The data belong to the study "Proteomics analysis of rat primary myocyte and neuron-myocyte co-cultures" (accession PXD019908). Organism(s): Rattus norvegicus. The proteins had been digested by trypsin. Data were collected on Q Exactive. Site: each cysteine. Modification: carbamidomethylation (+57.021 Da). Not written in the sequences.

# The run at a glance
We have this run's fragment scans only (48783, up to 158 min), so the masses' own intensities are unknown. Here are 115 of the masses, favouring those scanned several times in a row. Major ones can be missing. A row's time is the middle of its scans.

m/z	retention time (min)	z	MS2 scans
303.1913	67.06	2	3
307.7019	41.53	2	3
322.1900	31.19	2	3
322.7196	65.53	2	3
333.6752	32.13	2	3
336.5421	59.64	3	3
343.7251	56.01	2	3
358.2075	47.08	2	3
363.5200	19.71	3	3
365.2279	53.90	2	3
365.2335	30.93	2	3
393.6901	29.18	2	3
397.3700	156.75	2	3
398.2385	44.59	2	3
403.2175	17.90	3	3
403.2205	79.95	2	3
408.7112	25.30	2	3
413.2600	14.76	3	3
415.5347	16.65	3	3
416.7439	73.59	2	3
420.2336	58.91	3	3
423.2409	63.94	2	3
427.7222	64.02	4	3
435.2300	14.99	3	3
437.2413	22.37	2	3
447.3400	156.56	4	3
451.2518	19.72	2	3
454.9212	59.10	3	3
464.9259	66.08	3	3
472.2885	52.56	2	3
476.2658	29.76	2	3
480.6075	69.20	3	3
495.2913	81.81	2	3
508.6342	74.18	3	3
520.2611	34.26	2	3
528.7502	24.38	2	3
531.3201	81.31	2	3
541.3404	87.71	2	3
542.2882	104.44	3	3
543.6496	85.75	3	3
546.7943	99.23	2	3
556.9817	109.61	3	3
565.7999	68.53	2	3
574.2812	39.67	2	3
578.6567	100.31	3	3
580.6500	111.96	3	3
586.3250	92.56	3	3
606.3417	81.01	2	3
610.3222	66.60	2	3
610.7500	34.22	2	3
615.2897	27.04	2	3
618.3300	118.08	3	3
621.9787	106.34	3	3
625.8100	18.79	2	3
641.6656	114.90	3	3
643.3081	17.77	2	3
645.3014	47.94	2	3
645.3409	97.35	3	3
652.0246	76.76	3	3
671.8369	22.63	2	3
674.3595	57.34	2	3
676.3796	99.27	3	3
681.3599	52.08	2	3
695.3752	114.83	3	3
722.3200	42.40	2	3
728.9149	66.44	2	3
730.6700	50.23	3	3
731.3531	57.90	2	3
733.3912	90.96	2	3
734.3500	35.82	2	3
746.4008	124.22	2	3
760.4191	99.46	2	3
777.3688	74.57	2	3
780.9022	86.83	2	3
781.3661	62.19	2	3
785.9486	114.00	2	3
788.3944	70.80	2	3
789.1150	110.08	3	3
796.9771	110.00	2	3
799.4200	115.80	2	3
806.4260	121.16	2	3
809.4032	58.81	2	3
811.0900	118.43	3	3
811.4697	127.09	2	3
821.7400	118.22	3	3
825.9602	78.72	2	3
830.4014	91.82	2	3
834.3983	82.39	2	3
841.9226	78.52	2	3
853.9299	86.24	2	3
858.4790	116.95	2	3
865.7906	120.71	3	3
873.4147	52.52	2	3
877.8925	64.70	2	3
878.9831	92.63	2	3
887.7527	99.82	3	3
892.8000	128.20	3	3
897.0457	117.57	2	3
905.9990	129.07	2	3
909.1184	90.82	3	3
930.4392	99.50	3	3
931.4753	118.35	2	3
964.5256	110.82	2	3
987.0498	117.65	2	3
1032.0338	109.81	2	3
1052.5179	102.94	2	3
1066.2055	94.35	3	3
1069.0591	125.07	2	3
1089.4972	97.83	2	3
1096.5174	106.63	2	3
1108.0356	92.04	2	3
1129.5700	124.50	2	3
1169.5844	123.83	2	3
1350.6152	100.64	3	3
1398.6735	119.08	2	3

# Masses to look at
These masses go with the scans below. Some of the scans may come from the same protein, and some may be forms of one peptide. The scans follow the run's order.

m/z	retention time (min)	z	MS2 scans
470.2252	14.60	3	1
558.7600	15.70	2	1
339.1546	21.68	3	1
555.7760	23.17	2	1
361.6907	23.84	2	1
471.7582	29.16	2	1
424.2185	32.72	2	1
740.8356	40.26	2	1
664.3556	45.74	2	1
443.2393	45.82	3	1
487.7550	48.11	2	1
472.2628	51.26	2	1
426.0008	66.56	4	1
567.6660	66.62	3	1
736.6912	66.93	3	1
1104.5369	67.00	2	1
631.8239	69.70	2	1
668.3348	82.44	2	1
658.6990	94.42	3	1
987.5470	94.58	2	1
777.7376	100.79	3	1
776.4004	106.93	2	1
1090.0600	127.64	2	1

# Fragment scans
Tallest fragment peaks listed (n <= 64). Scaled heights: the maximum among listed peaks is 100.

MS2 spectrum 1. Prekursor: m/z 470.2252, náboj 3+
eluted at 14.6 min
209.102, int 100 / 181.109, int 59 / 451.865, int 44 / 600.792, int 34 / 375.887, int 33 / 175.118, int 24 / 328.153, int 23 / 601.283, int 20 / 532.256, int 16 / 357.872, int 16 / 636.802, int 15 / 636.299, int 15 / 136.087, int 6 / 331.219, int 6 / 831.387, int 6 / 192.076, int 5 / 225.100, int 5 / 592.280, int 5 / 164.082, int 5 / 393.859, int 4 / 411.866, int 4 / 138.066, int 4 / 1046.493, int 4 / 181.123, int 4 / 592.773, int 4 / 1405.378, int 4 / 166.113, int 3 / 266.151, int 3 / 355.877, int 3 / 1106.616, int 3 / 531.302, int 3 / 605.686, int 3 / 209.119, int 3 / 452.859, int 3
Proposed sequence: HAHSQSTEAERR
Chance of being right: 99%
Protein: Laminin subunit beta-2 (Lamb2, P15800)
Annotated peaks:
* 175.118 = y1 +R
* 331.219 = y2 +R
* 166.113 = y2 2+
* 531.302 = y4 +AE
* 266.151 = y4 2+
* 532.256 = y9 2+
* 600.792 = y10 2+ +H
* 636.299 = y11 2+ +A
* 209.102 = b2 +HA
* 831.387 = y7-NH3
* 1046.493 = y9-NH3
* 592.280 = y10-NH3 2+
* 328.153 = b3-H2O
* 181.109 = a2
* 636.802 = y11 2+ 13C

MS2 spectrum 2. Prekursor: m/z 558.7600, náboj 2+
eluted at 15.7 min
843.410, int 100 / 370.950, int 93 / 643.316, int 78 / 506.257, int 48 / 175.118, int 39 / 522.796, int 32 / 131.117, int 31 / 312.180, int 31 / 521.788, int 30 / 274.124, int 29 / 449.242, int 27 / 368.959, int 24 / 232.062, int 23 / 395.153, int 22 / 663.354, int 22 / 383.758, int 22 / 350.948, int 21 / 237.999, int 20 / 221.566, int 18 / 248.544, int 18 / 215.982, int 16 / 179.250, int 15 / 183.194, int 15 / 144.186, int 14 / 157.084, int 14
Proposed sequence: LCAEHGHHR
Chance of being right: 99%
Protein: Vacuolar protein sorting-associated protein 18 homolog (Vps18, F7F0E9)
Annotated peaks:
* 175.118 = y1 +R
* 312.180 = y2 +H
* 449.242 = y3 +H
* 506.257 = y4 +G
* 643.316 = y5 +H
* 843.410 = y7 +AE
* 274.124 = b2 +LC

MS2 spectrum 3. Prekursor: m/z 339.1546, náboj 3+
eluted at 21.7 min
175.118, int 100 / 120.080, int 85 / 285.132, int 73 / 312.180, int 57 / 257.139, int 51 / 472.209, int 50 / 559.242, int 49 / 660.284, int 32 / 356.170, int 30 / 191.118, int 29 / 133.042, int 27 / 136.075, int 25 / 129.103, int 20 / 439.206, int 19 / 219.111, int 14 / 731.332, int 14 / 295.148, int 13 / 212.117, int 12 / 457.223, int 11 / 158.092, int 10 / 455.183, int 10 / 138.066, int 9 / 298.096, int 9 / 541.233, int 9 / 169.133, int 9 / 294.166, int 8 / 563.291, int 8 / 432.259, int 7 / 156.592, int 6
Proposed sequence: HFATSCHR
Chance of being right: 99%
Protein: Laminin subunit beta-2 (Lamb2, P15800)
Annotated peaks:
* 175.118 = y1 +R
* 312.180 = y2 +H
* 156.592 = y2 2+
* 472.209 = y3 +C
* 559.242 = y4 +S
* 660.284 = y5 +T
* 731.332 = y6 +A
* 285.132 = b2 +HF
* 356.170 = b3 +A
* 457.223 = b4 +T
* 158.092 = y1-NH3
* 294.166 = y2-H2O
* 295.148 = y2-NH3
* 455.183 = y3-NH3
* 541.233 = y4-H2O
* 439.206 = b4-H2O
* 257.139 = a2
* 191.118 = internal FA-CO
* 219.111 = internal FA
* 298.096 = internal CH
* 120.080 = imm. F
* 133.042 = imm. C(cam)

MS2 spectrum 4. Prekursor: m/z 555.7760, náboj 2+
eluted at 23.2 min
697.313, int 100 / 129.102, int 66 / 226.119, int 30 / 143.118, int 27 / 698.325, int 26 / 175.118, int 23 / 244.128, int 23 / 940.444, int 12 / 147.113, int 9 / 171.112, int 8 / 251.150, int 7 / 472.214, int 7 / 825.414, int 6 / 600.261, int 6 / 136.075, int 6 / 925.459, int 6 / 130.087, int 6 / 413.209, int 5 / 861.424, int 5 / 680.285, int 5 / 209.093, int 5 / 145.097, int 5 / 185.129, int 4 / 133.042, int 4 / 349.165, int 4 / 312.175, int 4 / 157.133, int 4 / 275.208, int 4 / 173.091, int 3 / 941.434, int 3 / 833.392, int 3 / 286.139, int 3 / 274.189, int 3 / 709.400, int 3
Proposed sequence: GIDKPQCHR
Chance of being right: 99%
Protein: Laminin subunit beta-2 (Lamb2, P15800)
Annotated peaks:
* 175.118 = y1 +R
* 312.175 = y2 +H
* 472.214 = y3 +C
* 600.261 = y4 +Q
* 697.313 = y5 +P
* 349.165 = y5 2+
* 825.414 = y6 +K
* 413.209 = y6 2+
* 940.444 = y7 +D
* 171.112 = b2 +GI
* 286.139 = b3 +D
* 680.285 = y5-NH3
* 143.118 = a2
* 226.119 = internal PQ
* 244.128 = internal DK
* 133.042 = imm. C(cam)

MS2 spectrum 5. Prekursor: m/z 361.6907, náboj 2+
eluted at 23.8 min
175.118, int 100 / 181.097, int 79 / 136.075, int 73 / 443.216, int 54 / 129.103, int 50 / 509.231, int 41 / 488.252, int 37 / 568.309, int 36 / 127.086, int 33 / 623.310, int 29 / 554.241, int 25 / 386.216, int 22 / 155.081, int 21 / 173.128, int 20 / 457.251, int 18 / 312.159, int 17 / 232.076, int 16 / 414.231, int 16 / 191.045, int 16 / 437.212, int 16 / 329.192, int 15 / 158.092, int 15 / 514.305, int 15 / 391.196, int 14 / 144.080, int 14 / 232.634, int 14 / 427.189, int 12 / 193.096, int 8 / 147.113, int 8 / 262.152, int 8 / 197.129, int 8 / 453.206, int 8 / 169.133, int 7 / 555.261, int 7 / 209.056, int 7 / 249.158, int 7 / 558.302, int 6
Proposed sequence: none found

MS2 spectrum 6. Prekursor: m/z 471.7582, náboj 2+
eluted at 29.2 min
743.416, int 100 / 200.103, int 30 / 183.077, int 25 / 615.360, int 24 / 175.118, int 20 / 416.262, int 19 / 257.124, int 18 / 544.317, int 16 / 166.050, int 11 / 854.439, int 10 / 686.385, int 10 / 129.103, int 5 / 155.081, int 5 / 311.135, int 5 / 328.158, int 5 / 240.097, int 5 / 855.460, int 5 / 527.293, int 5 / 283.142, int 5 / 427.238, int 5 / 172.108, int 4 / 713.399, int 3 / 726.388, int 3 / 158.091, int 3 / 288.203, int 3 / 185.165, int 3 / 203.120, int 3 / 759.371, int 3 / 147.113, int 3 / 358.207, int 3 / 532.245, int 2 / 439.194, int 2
Proposed sequence: AQGAAQGAIR
Chance of being right: 99%
Protein: Laminin subunit beta-2 (Lamb2, P15800)
Annotated peaks:
* 175.118 = y1 +R
* 288.203 = y2 +I
* 416.262 = y4 +GA
* 544.317 = y5 +Q
* 615.360 = y6 +A
* 686.385 = y7 +A
* 743.416 = y8 +G
* 200.103 = b2 +AQ
* 257.124 = b3 +G
* 328.158 = b4 +A
* 158.091 = y1-NH3
* 527.293 = y5-NH3
* 726.388 = y8-NH3
* 854.439 = y9-NH3
* 183.077 = b2-NH3
* 240.097 = b3-NH3
* 311.135 = b4-NH3
* 172.108 = a2

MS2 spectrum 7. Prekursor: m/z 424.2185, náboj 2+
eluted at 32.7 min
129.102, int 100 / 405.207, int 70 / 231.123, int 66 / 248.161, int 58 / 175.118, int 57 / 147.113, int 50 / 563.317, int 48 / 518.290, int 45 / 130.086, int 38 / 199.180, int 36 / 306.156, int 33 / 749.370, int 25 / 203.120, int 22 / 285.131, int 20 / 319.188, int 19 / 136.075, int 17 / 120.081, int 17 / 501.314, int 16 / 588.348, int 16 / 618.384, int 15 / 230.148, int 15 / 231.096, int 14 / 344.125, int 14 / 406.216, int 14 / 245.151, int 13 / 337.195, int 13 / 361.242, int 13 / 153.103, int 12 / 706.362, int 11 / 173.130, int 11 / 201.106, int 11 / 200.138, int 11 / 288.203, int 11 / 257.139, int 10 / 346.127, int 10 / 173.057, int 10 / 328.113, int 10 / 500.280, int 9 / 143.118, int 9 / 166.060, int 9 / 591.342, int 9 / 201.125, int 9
Proposed sequence: no peptide assigned

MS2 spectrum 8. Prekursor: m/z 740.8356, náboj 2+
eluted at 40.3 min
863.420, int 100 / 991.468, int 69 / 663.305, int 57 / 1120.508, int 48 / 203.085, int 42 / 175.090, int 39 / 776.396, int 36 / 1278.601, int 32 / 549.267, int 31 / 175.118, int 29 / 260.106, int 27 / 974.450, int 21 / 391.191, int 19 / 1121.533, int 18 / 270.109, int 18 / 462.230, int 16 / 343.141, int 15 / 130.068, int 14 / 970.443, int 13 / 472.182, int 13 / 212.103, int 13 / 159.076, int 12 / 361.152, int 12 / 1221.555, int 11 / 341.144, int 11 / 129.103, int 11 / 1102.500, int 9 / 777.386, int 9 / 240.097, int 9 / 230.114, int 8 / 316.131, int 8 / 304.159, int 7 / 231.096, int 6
Proposed sequence: MAGTEQSLNSASER
Chance of being right: 99%
Protein: Laminin subunit beta-2 (Lamb2, P15800)
Annotated peaks:
* 175.118 = y1 +R
* 304.159 = y2 +E
* 391.191 = y3 +S
* 462.230 = y4 +A
* 549.267 = y5 +S
* 663.305 = y6 +N
* 776.396 = y7 +L
* 863.420 = y8 +S
* 991.468 = y9 +Q
* 1120.508 = y10 +E
* 1221.555 = y11 +T
* 1278.601 = y12 +G
* 203.085 = b2 +MA
* 260.106 = b3 +G
* 361.152 = b4 +T
* 974.450 = y9-NH3
* 1102.500 = y10-H2O
* 343.141 = b4-H2O
* 472.182 = b5-H2O
* 175.090 = a2
* 159.076 = internal GT
* 212.103 = internal AGT-H2O
* 230.114 = internal AGT
* 231.096 = internal TE

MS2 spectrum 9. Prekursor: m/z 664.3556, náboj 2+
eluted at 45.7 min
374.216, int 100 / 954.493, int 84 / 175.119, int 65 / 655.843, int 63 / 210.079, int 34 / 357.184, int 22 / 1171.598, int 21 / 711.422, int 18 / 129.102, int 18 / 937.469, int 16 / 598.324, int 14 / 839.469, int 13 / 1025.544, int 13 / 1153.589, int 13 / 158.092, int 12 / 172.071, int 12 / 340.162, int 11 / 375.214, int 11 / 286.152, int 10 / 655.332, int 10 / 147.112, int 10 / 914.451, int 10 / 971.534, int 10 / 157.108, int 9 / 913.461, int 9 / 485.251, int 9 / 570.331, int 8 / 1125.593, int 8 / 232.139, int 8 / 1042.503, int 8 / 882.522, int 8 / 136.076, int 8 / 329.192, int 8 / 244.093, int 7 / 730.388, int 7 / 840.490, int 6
Proposed sequence: RAEQLLQDAQR
Chance of being right: 99%
Protein: Laminin subunit beta-2 (Lamb2, P15800)
Annotated peaks:
* 175.119 = y1 +R
* 374.216 = y3 +AQ
* 730.388 = y6 +LQD
* 971.534 = y8 +QL
* 1171.598 = y10 +AE
* 357.184 = b3 +RAE
* 485.251 = b4 +Q
* 598.324 = b5 +L
* 711.422 = b6 +L
* 839.469 = b7 +Q
* 954.493 = b8 +D
* 1025.544 = b9 +A
* 1153.589 = b10 +Q
* 157.108 = y1-H2O
* 158.092 = y1-NH3
* 286.152 = y2-NH3
* 340.162 = b3-NH3
* 937.469 = b8-NH3
* 329.192 = a3
* 655.843 = precursor-NH3 2+
* 244.093 = internal QD

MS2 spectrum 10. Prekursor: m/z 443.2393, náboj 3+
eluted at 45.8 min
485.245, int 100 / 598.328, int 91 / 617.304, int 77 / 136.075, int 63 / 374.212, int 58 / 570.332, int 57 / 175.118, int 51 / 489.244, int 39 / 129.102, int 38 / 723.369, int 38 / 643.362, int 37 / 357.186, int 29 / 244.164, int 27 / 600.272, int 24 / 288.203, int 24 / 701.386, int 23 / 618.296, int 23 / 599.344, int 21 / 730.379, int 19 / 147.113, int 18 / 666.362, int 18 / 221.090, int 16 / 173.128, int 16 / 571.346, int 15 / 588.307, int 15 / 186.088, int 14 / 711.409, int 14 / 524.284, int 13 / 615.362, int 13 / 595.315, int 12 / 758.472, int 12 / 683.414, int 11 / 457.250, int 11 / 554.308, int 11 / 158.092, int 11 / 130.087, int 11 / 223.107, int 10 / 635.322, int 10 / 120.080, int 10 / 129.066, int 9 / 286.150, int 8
The same neutral mass as scan 9, at another charge and at about the same time. Recurring here: scan 9's b3, b4, b5, b6, y1, y3 and y6.
Proposed sequence: RAEQLLQDAQR
Chance of being right: 99%
Protein: Laminin subunit beta-2 (Lamb2, P15800)
Annotated peaks:
* 175.118 = y1 +R
* 374.212 = y3 +AQ
* 489.244 = y4 +D
* 617.304 = y5 +Q
* 730.379 = y6 +L
* 357.186 = b3 +RAE
* 485.245 = b4 +Q
* 598.328 = b5 +L
* 711.409 = b6 +L
* 158.092 = y1-NH3
* 286.150 = y2-NH3
* 600.272 = y5-NH3
* 457.250 = a4
* 570.332 = a5
* 683.414 = a6

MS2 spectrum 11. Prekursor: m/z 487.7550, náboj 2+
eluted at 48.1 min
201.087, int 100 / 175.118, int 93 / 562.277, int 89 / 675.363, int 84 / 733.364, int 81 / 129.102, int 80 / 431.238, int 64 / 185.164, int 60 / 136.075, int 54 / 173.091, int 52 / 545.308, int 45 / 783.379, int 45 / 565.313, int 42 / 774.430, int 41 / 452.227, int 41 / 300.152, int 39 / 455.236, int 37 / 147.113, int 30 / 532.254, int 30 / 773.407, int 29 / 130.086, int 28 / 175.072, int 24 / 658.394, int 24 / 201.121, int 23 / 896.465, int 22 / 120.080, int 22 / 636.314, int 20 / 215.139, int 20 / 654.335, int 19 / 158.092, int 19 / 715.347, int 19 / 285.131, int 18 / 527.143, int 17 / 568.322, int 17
Proposed sequence: AEVLMGAQR
Chance of being right: 98%
Protein: Laminin subunit beta-2 (Lamb2, P15800)
Annotated peaks:
* 175.118 = y1 +R
* 431.238 = y4 +GAQ
* 562.277 = y5 +M
* 675.363 = y6 +L
* 774.430 = y7 +V
* 201.087 = b2 +AE
* 300.152 = b3 +V
* 158.092 = y1-NH3
* 654.335 = b7-H2O
* 783.379 = b8-NH3
* 173.091 = a2

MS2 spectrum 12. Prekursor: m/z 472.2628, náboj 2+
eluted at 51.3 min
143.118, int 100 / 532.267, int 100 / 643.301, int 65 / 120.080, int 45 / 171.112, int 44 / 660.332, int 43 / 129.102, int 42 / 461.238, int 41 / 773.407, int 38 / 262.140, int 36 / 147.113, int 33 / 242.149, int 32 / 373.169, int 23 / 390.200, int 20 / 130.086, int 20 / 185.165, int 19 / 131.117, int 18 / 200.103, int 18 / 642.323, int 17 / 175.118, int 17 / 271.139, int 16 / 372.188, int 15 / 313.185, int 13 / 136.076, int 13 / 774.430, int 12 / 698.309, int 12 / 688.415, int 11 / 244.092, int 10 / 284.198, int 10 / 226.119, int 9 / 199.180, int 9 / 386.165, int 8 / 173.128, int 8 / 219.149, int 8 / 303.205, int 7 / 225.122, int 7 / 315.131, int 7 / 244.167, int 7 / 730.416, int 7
Proposed sequence: GLLQAAQDK
Chance of being right: 99%
Protein: Laminin subunit beta-2 (Lamb2, P15800)
Annotated peaks:
* 147.113 = y1 +K
* 262.140 = y2 +D
* 390.200 = y3 +Q
* 461.238 = y4 +A
* 532.267 = y5 +A
* 660.332 = y6 +Q
* 773.407 = y7 +L
* 171.112 = b2 +GL
* 284.198 = b3 +L
* 129.102 = y1-H2O
* 130.086 = y1-NH3
* 372.188 = y3-H2O
* 373.169 = y3-NH3
* 642.323 = y6-H2O
* 643.301 = y6-NH3
* 143.118 = a2
* 200.103 = internal QA
* 242.149 = internal LQ
* 244.092 = internal QD
* 271.139 = internal QAA
* 313.185 = internal LQA
* 315.131 = internal AQD
* 386.165 = internal AAQD

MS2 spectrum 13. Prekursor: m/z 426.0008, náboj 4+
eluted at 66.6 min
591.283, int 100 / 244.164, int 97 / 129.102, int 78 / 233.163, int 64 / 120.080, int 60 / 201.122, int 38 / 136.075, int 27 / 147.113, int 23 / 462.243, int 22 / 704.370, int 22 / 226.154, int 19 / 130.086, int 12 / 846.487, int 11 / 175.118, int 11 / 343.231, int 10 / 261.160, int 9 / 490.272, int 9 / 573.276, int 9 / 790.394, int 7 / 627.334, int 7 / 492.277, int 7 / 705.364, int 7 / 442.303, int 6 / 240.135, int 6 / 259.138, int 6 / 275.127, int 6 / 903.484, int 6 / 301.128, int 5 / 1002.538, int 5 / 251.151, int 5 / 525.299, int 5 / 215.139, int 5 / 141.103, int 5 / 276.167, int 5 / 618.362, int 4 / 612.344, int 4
Proposed sequence: DIKPAALHHYLVVPK
Chance of being right: 99%
Protein: Adenosine 5'-monophosphoramidase HINT3 (Hint3, Q8K3P7)
Annotated peaks:
* 147.113 = y1 +K
* 244.164 = y2 +P
* 343.231 = y3 +V
* 442.303 = y4 +V
* 525.299 = b5
* 846.487 = b8 +ALH
* 492.277 = b9 2+ +H
* 129.102 = y1-H2O
* 130.086 = y1-NH3
* 226.154 = y2-H2O
* 201.122 = a2
* 240.135 = internal PAA
* 627.334 = internal PAALHH
* 136.075 = imm. Y

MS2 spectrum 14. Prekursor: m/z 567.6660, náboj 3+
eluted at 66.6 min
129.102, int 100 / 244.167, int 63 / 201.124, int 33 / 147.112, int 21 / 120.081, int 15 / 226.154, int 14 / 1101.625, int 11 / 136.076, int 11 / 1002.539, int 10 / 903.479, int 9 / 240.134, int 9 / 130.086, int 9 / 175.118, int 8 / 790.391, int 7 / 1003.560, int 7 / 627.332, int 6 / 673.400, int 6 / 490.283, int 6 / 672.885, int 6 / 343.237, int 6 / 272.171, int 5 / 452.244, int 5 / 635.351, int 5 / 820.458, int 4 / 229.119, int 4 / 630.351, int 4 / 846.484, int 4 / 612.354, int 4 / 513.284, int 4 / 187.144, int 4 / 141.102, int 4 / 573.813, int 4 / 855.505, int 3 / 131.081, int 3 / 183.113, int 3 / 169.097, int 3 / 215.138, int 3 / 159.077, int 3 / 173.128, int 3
Same neutral mass as scan 13, in a different charge state and at about the same time. Recurring here: that scan's b8, y1, y2 and y3.
Proposed sequence: DIKPAALHHYLVVPK
Chance of being right: 99%
Protein: Adenosine 5'-monophosphoramidase HINT3 (Hint3, Q8K3P7)
Annotated peaks:
* 147.112 = y1 +K
* 244.167 = y2 +P
* 343.237 = y3 +V
* 855.505 = y7
* 672.885 = y12 2+
* 229.119 = b2 +DI
* 846.484 = b8
* 573.813 = b10 2+ +HY
* 630.351 = b11 2+ +L
* 129.102 = y1-H2O
* 130.086 = y1-NH3
* 226.154 = y2-H2O
* 201.124 = a2
* 240.134 = internal PAA
* 513.284 = internal HYLV
* 136.076 = imm. Y

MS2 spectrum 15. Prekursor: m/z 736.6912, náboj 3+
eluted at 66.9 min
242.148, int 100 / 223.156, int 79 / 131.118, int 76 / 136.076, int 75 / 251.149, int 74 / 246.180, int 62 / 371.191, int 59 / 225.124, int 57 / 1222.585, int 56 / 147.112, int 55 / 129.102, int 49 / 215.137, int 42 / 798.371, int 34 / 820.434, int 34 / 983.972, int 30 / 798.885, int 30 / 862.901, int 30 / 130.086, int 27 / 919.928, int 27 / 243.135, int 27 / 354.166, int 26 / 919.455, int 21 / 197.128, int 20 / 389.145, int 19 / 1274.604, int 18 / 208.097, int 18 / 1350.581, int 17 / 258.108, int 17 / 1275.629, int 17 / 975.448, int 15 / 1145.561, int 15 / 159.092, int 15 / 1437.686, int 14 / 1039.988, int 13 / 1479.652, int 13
Proposed sequence: LQELEGTYEENERELEVK
Chance of being right: 99%
Protein: Laminin subunit beta-2 (Lamb2, P15800)
Annotated peaks:
* 147.112 = y1 +K
* 246.180 = y2 +V
* 1145.561 = y9
* 1274.604 = y10 +E
* 1437.686 = y11 +Y
* 798.371 = y13 2+ +GT
* 862.901 = y14 2+ +E
* 919.455 = y15 2+ +L
* 983.972 = y16 2+ +E
* 242.148 = b2 +LQ
* 371.191 = b3 +E
* 129.102 = y1-H2O
* 130.086 = y1-NH3
* 975.448 = y16-NH3 2+
* 225.124 = b2-NH3
* 354.166 = b3-NH3
* 258.108 = internal QE
* 136.076 = imm. Y

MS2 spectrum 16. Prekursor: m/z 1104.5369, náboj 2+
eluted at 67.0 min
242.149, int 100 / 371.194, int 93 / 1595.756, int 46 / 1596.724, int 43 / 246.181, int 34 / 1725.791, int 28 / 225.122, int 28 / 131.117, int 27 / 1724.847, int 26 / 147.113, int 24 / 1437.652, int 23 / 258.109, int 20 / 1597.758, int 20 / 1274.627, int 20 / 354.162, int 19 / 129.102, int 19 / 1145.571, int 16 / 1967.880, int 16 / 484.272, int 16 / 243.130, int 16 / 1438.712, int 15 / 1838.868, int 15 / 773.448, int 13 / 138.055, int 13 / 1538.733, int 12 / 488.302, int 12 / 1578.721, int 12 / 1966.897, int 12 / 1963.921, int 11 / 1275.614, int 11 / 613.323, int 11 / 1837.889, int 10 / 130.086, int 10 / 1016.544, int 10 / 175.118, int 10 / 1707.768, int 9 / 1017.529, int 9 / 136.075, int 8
Same neutral mass as scan 15, in a different charge state and at about the same time. Shared peaks include that scan's b2, b3, y1, y2, y9 and y10.
Proposed sequence: LQELEGTYEENERELEVK
Chance of being right: 99%
Protein: Laminin subunit beta-2 (Lamb2, P15800)
Annotated peaks:
* 147.113 = y1 +K
* 246.181 = y2 +V
* 488.302 = y4 +LE
* 773.448 = y6 +RE
* 1016.544 = y8 +NE
* 1145.571 = y9 +E
* 1274.627 = y10 +E
* 1538.733 = y12 +TY
* 1595.756 = y13 +G
* 1837.889 = y15 +LE
* 1966.897 = y16 +E
* 242.149 = b2 +LQ
* 371.194 = b3 +E
* 484.272 = b4 +L
* 613.323 = b5 +E
* 129.102 = y1-H2O
* 130.086 = y1-NH3
* 1578.721 = y13-NH3
* 1707.768 = y14-NH3
* 225.122 = b2-NH3
* 354.162 = b3-NH3
* 258.109 = internal QE
* 136.075 = imm. Y

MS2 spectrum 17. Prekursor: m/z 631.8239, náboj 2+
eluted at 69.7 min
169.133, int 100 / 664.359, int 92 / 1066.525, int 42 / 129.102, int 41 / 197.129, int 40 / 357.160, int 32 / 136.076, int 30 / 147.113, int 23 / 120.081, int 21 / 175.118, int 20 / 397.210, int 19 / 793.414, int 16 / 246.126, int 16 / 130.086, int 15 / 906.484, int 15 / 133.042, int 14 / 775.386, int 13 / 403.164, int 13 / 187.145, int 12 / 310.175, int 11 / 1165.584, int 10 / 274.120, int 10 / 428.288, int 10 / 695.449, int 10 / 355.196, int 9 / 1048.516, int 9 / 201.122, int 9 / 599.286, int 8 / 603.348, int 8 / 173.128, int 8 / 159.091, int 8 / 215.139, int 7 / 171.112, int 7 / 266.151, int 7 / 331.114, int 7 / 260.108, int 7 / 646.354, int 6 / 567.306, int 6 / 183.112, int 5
Proposed sequence: PVCLEPGLSYK
Chance of being right: 99%
Protein: Laminin subunit beta-2 (Lamb2, P15800)
Annotated peaks:
* 147.113 = y1 +K
* 310.175 = y2 +Y
* 397.210 = y3 +S
* 567.306 = y5 +GL
* 664.359 = y6 +P
* 793.414 = y7 +E
* 906.484 = y8 +L
* 1066.525 = y9 +C
* 1165.584 = y10 +V
* 197.129 = b2 +PV
* 357.160 = b3 +C
* 599.286 = b5 +LE
* 129.102 = y1-H2O
* 130.086 = y1-NH3
* 646.354 = y6-H2O
* 775.386 = y7-H2O
* 1048.516 = y9-H2O
* 169.133 = a2
* 171.112 = internal GL
* 173.128 = internal LS-CO
* 183.112 = internal LS-H2O
* 201.122 = internal LS
* 246.126 = internal CL-CO
* 260.108 = internal VC
* 274.120 = internal CL
* 355.196 = internal PGLS
* 403.164 = internal CLE
* 133.042 = imm. C(cam)
* 136.076 = imm. Y

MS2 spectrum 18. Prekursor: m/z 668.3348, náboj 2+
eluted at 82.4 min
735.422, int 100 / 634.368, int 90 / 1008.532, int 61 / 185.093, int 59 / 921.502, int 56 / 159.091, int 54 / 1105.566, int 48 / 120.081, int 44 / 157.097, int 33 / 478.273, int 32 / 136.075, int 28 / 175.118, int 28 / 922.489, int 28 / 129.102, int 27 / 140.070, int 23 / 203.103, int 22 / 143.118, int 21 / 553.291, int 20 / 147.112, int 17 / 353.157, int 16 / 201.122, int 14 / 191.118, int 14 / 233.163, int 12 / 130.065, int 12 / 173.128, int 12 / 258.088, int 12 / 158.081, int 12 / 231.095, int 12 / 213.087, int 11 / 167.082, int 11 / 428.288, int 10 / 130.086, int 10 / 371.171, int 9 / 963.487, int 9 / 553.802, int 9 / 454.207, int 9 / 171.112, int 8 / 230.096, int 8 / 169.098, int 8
Proposed sequence: ETPSWTGVGFVR
Chance of being right: 99%
Protein: Laminin subunit beta-2 (Lamb2, P15800)
Annotated peaks:
* 175.118 = y1 +R
* 478.273 = y4 +GFV
* 634.368 = y6 +GV
* 735.422 = y7 +T
* 921.502 = y8 +W
* 1008.532 = y9 +S
* 1105.566 = y10 +P
* 553.291 = y10 2+
* 231.095 = b2 +ET
* 213.087 = b2-H2O
* 203.103 = a2
* 129.102 = internal GV-CO
* 157.097 = internal GV
* 167.082 = internal PS-H2O
* 185.093 = internal PS
* 353.157 = internal PSW-H2O
* 371.171 = internal PSW
* 120.081 = imm. F
* 159.091 = imm. W

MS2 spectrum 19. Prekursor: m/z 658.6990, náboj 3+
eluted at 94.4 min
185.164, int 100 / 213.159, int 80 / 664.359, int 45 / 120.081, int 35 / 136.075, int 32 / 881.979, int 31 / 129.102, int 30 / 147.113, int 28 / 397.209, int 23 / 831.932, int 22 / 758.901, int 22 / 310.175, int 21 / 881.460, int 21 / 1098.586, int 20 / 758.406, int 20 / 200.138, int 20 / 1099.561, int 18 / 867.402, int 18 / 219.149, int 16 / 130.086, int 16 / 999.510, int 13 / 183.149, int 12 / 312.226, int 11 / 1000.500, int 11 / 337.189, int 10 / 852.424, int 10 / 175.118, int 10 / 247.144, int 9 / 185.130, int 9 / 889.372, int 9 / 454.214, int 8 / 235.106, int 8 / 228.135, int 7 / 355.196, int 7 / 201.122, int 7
Compared with scan 17, the neutral mass is about 711.44 Da heavier. The peaks in common include scan 17's y1, y2, y3 and y6.
Proposed sequence: VLVFPRPVCLEPGLSYK
Chance of being right: 90%
Protein: Laminin subunit beta-2 (Lamb2, P15800)
Annotated peaks:
* 147.113 = y1 +K
* 310.175 = y2 +Y
* 397.209 = y3 +S
* 664.359 = y6 +PGL
* 758.406 = y13 2+
* 831.932 = y14 2+ +F
* 881.460 = y15 2+ +V
* 213.159 = b2 +VL
* 312.226 = b3 +V
* 129.102 = y1-H2O
* 130.086 = y1-NH3
* 185.164 = a2
* 201.122 = internal LS
* 219.149 = internal VF-CO
* 247.144 = internal VF
* 355.196 = internal PGLS
* 120.081 = imm. F
* 136.075 = imm. Y

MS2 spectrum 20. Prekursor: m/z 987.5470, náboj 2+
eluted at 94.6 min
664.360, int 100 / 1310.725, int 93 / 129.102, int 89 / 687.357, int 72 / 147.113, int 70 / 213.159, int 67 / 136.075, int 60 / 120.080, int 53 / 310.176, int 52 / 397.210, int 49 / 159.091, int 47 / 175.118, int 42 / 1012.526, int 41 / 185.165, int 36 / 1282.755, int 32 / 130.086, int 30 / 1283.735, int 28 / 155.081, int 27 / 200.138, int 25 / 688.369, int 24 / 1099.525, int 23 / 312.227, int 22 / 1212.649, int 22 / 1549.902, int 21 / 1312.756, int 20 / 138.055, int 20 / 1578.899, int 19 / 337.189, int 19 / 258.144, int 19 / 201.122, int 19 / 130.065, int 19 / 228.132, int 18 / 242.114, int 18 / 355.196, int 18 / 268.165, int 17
The same neutral mass as scan 19, in a different charge state and at about the same time. Recurring here: that scan's b2, b3, y1, y2, y3 and y6.
Proposed sequence: VLVFPRPVCLEPGLSYK
Chance of being right: 90%
Protein: Laminin subunit beta-2 (Lamb2, P15800)
Annotated peaks:
* 147.113 = y1 +K
* 310.176 = y2 +Y
* 397.210 = y3 +S
* 664.360 = y6 +PGL
* 213.159 = b2 +VL
* 312.227 = b3 +V
* 1310.725 = b11
* 129.102 = y1-H2O
* 130.086 = y1-NH3
* 185.165 = a2
* 155.081 = internal PG
* 201.122 = internal LS
* 258.144 = internal GLS
* 268.165 = internal PGL
* 355.196 = internal PGLS
* 120.080 = imm. F
* 136.075 = imm. Y

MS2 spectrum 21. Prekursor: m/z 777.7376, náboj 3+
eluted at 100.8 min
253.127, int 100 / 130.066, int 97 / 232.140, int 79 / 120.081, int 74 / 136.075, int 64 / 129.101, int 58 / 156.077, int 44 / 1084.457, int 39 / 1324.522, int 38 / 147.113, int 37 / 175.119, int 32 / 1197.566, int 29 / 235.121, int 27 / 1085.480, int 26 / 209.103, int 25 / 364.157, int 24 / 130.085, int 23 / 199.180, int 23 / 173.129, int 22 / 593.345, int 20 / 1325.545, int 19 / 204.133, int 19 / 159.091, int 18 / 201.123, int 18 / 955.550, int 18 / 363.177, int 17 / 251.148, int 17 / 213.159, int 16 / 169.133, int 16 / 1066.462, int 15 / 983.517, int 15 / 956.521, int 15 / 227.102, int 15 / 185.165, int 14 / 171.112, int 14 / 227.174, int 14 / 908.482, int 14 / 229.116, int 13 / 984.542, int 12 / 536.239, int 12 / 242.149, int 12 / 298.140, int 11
Proposed sequence: AHPETPYSGSGILIDSLVLQPH
Chance of being right: 90%
Protein: Laminin subunit beta-2 (Lamb2, P15800)
Annotated peaks:
* 156.077 = y1 +H
* 253.127 = y2 +P
* 593.345 = y5 +VLQ
* 908.482 = y8 +DSL
* 209.103 = b2 +AH
* 536.239 = b5 +PET
* 1084.457 = b11
* 1197.566 = b12 +I
* 235.121 = y2-H2O
* 363.177 = y3-H2O
* 364.157 = y3-NH3
* 1066.462 = b11-H2O
* 136.075 = imm. Y

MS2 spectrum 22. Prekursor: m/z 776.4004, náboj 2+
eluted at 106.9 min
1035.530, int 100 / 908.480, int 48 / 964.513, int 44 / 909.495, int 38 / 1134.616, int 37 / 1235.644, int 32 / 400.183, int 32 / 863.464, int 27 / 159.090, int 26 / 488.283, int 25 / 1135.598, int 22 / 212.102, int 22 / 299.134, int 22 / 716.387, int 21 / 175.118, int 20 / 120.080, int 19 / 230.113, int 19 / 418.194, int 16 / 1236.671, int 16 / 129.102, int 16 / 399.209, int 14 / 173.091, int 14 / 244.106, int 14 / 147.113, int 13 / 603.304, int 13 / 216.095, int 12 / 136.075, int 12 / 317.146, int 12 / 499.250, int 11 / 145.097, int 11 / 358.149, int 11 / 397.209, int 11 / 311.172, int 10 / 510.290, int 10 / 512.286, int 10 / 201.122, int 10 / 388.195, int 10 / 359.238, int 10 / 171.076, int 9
Proposed sequence: TSQTVATFLDELAR
Chance of being right: 99%
Protein: Thimet oligopeptidase (Thop1, P24155)
Annotated peaks:
* 175.118 = y1 +R
* 359.238 = y3 +LA
* 488.283 = y4 +E
* 603.304 = y5 +D
* 716.387 = y6 +L
* 863.464 = y7 +F
* 964.513 = y8 +T
* 1035.530 = y9 +A
* 1134.616 = y10 +V
* 1235.644 = y11 +T
* 317.146 = b3 +TSQ
* 418.194 = b4 +T
* 171.076 = b2-H2O
* 299.134 = b3-H2O
* 400.183 = b4-H2O
* 499.250 = b5-H2O
* 145.097 = internal AT-CO
* 173.091 = internal AT
* 201.122 = internal TV
* 212.102 = internal QT-H2O
* 230.113 = internal QT
* 120.080 = imm. F

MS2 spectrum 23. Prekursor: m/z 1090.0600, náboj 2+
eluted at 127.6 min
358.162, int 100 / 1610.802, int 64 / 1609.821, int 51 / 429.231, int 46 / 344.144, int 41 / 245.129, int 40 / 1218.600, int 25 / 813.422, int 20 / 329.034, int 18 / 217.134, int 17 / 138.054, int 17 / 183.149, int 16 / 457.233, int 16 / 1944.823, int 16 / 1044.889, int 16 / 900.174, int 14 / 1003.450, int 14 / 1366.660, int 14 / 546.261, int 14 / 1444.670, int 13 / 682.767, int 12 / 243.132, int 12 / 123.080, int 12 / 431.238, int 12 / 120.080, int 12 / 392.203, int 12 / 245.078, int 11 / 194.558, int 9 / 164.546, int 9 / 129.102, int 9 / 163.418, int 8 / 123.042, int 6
Proposed sequence: IEDVLPFFPDFVTIDHFK
Chance of being right: 90%
Protein: Vacuolar protein sorting-associated protein 18 homolog (Vps18, F7F0E9)
Annotated peaks:
* 431.238 = y3 +HFK
* 546.261 = y4 +D
* 1218.600 = y10
* 1609.821 = y13 +PFF
* 243.132 = b2 +IE
* 358.162 = b3 +D
* 457.233 = b4 +V
* 129.102 = y1-H2O
* 429.231 = a4
* 344.144 = internal EDV
* 120.080 = imm. F

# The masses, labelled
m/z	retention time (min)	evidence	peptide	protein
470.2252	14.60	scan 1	HAHSQSTEAERR	Lamb2
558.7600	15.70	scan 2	LCAEHGHHR	Vps18
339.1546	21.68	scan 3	HFATSCHR	Lamb2
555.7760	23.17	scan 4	GIDKPQCHR	Lamb2
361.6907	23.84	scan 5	unlabelled	-
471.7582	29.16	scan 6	AQGAAQGAIR	Lamb2
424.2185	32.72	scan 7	unlabelled	-
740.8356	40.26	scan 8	MAGTEQSLNSASER	Lamb2
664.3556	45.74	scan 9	RAEQLLQDAQR	Lamb2
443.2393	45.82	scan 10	RAEQLLQDAQR	Lamb2
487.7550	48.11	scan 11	AEVLMGAQR	Lamb2
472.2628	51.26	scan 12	GLLQAAQDK	Lamb2
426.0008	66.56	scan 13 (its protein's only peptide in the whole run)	DIKPAALHHYLVVPK	Hint3 (rests on one peptide)
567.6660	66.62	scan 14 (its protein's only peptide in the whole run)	DIKPAALHHYLVVPK	Hint3 (rests on one peptide)
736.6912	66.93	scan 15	LQELEGTYEENERELEVK	Lamb2
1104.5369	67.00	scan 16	LQELEGTYEENERELEVK	Lamb2
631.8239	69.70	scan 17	PVCLEPGLSYK	Lamb2
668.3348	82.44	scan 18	ETPSWTGVGFVR	Lamb2
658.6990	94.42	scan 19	VLVFPRPVCLEPGLSYK	Lamb2
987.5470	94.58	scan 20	VLVFPRPVCLEPGLSYK	Lamb2
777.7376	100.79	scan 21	AHPETPYSGSGILIDSLVLQPH	Lamb2
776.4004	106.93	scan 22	TSQTVATFLDELAR	Thop1
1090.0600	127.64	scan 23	IEDVLPFFPDFVTIDHFK	Vps18

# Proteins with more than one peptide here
- Scans 1, 3, 4, 6, 8, 9, 10, 11, 12, 15, 16, 17, 18, 19, 20 and 21: 13 peptides of Laminin subunit beta-2 (Lamb2, P15800). These scans cover residues 593-604, 677-693, 705-726, 941-948, 1152-1160, 1338-1349, 1371-1379, 1585-1595, 1620-1629, 1649-1662, 1743-1751 and 1755-1772 of its 1801 residues.
- Scans 2 and 23: 2 peptides of Vacuolar protein sorting-associated protein 18 homolog (Vps18, F7F0E9). These scans cover residues 703-711 and 785-802 of its 973 residues.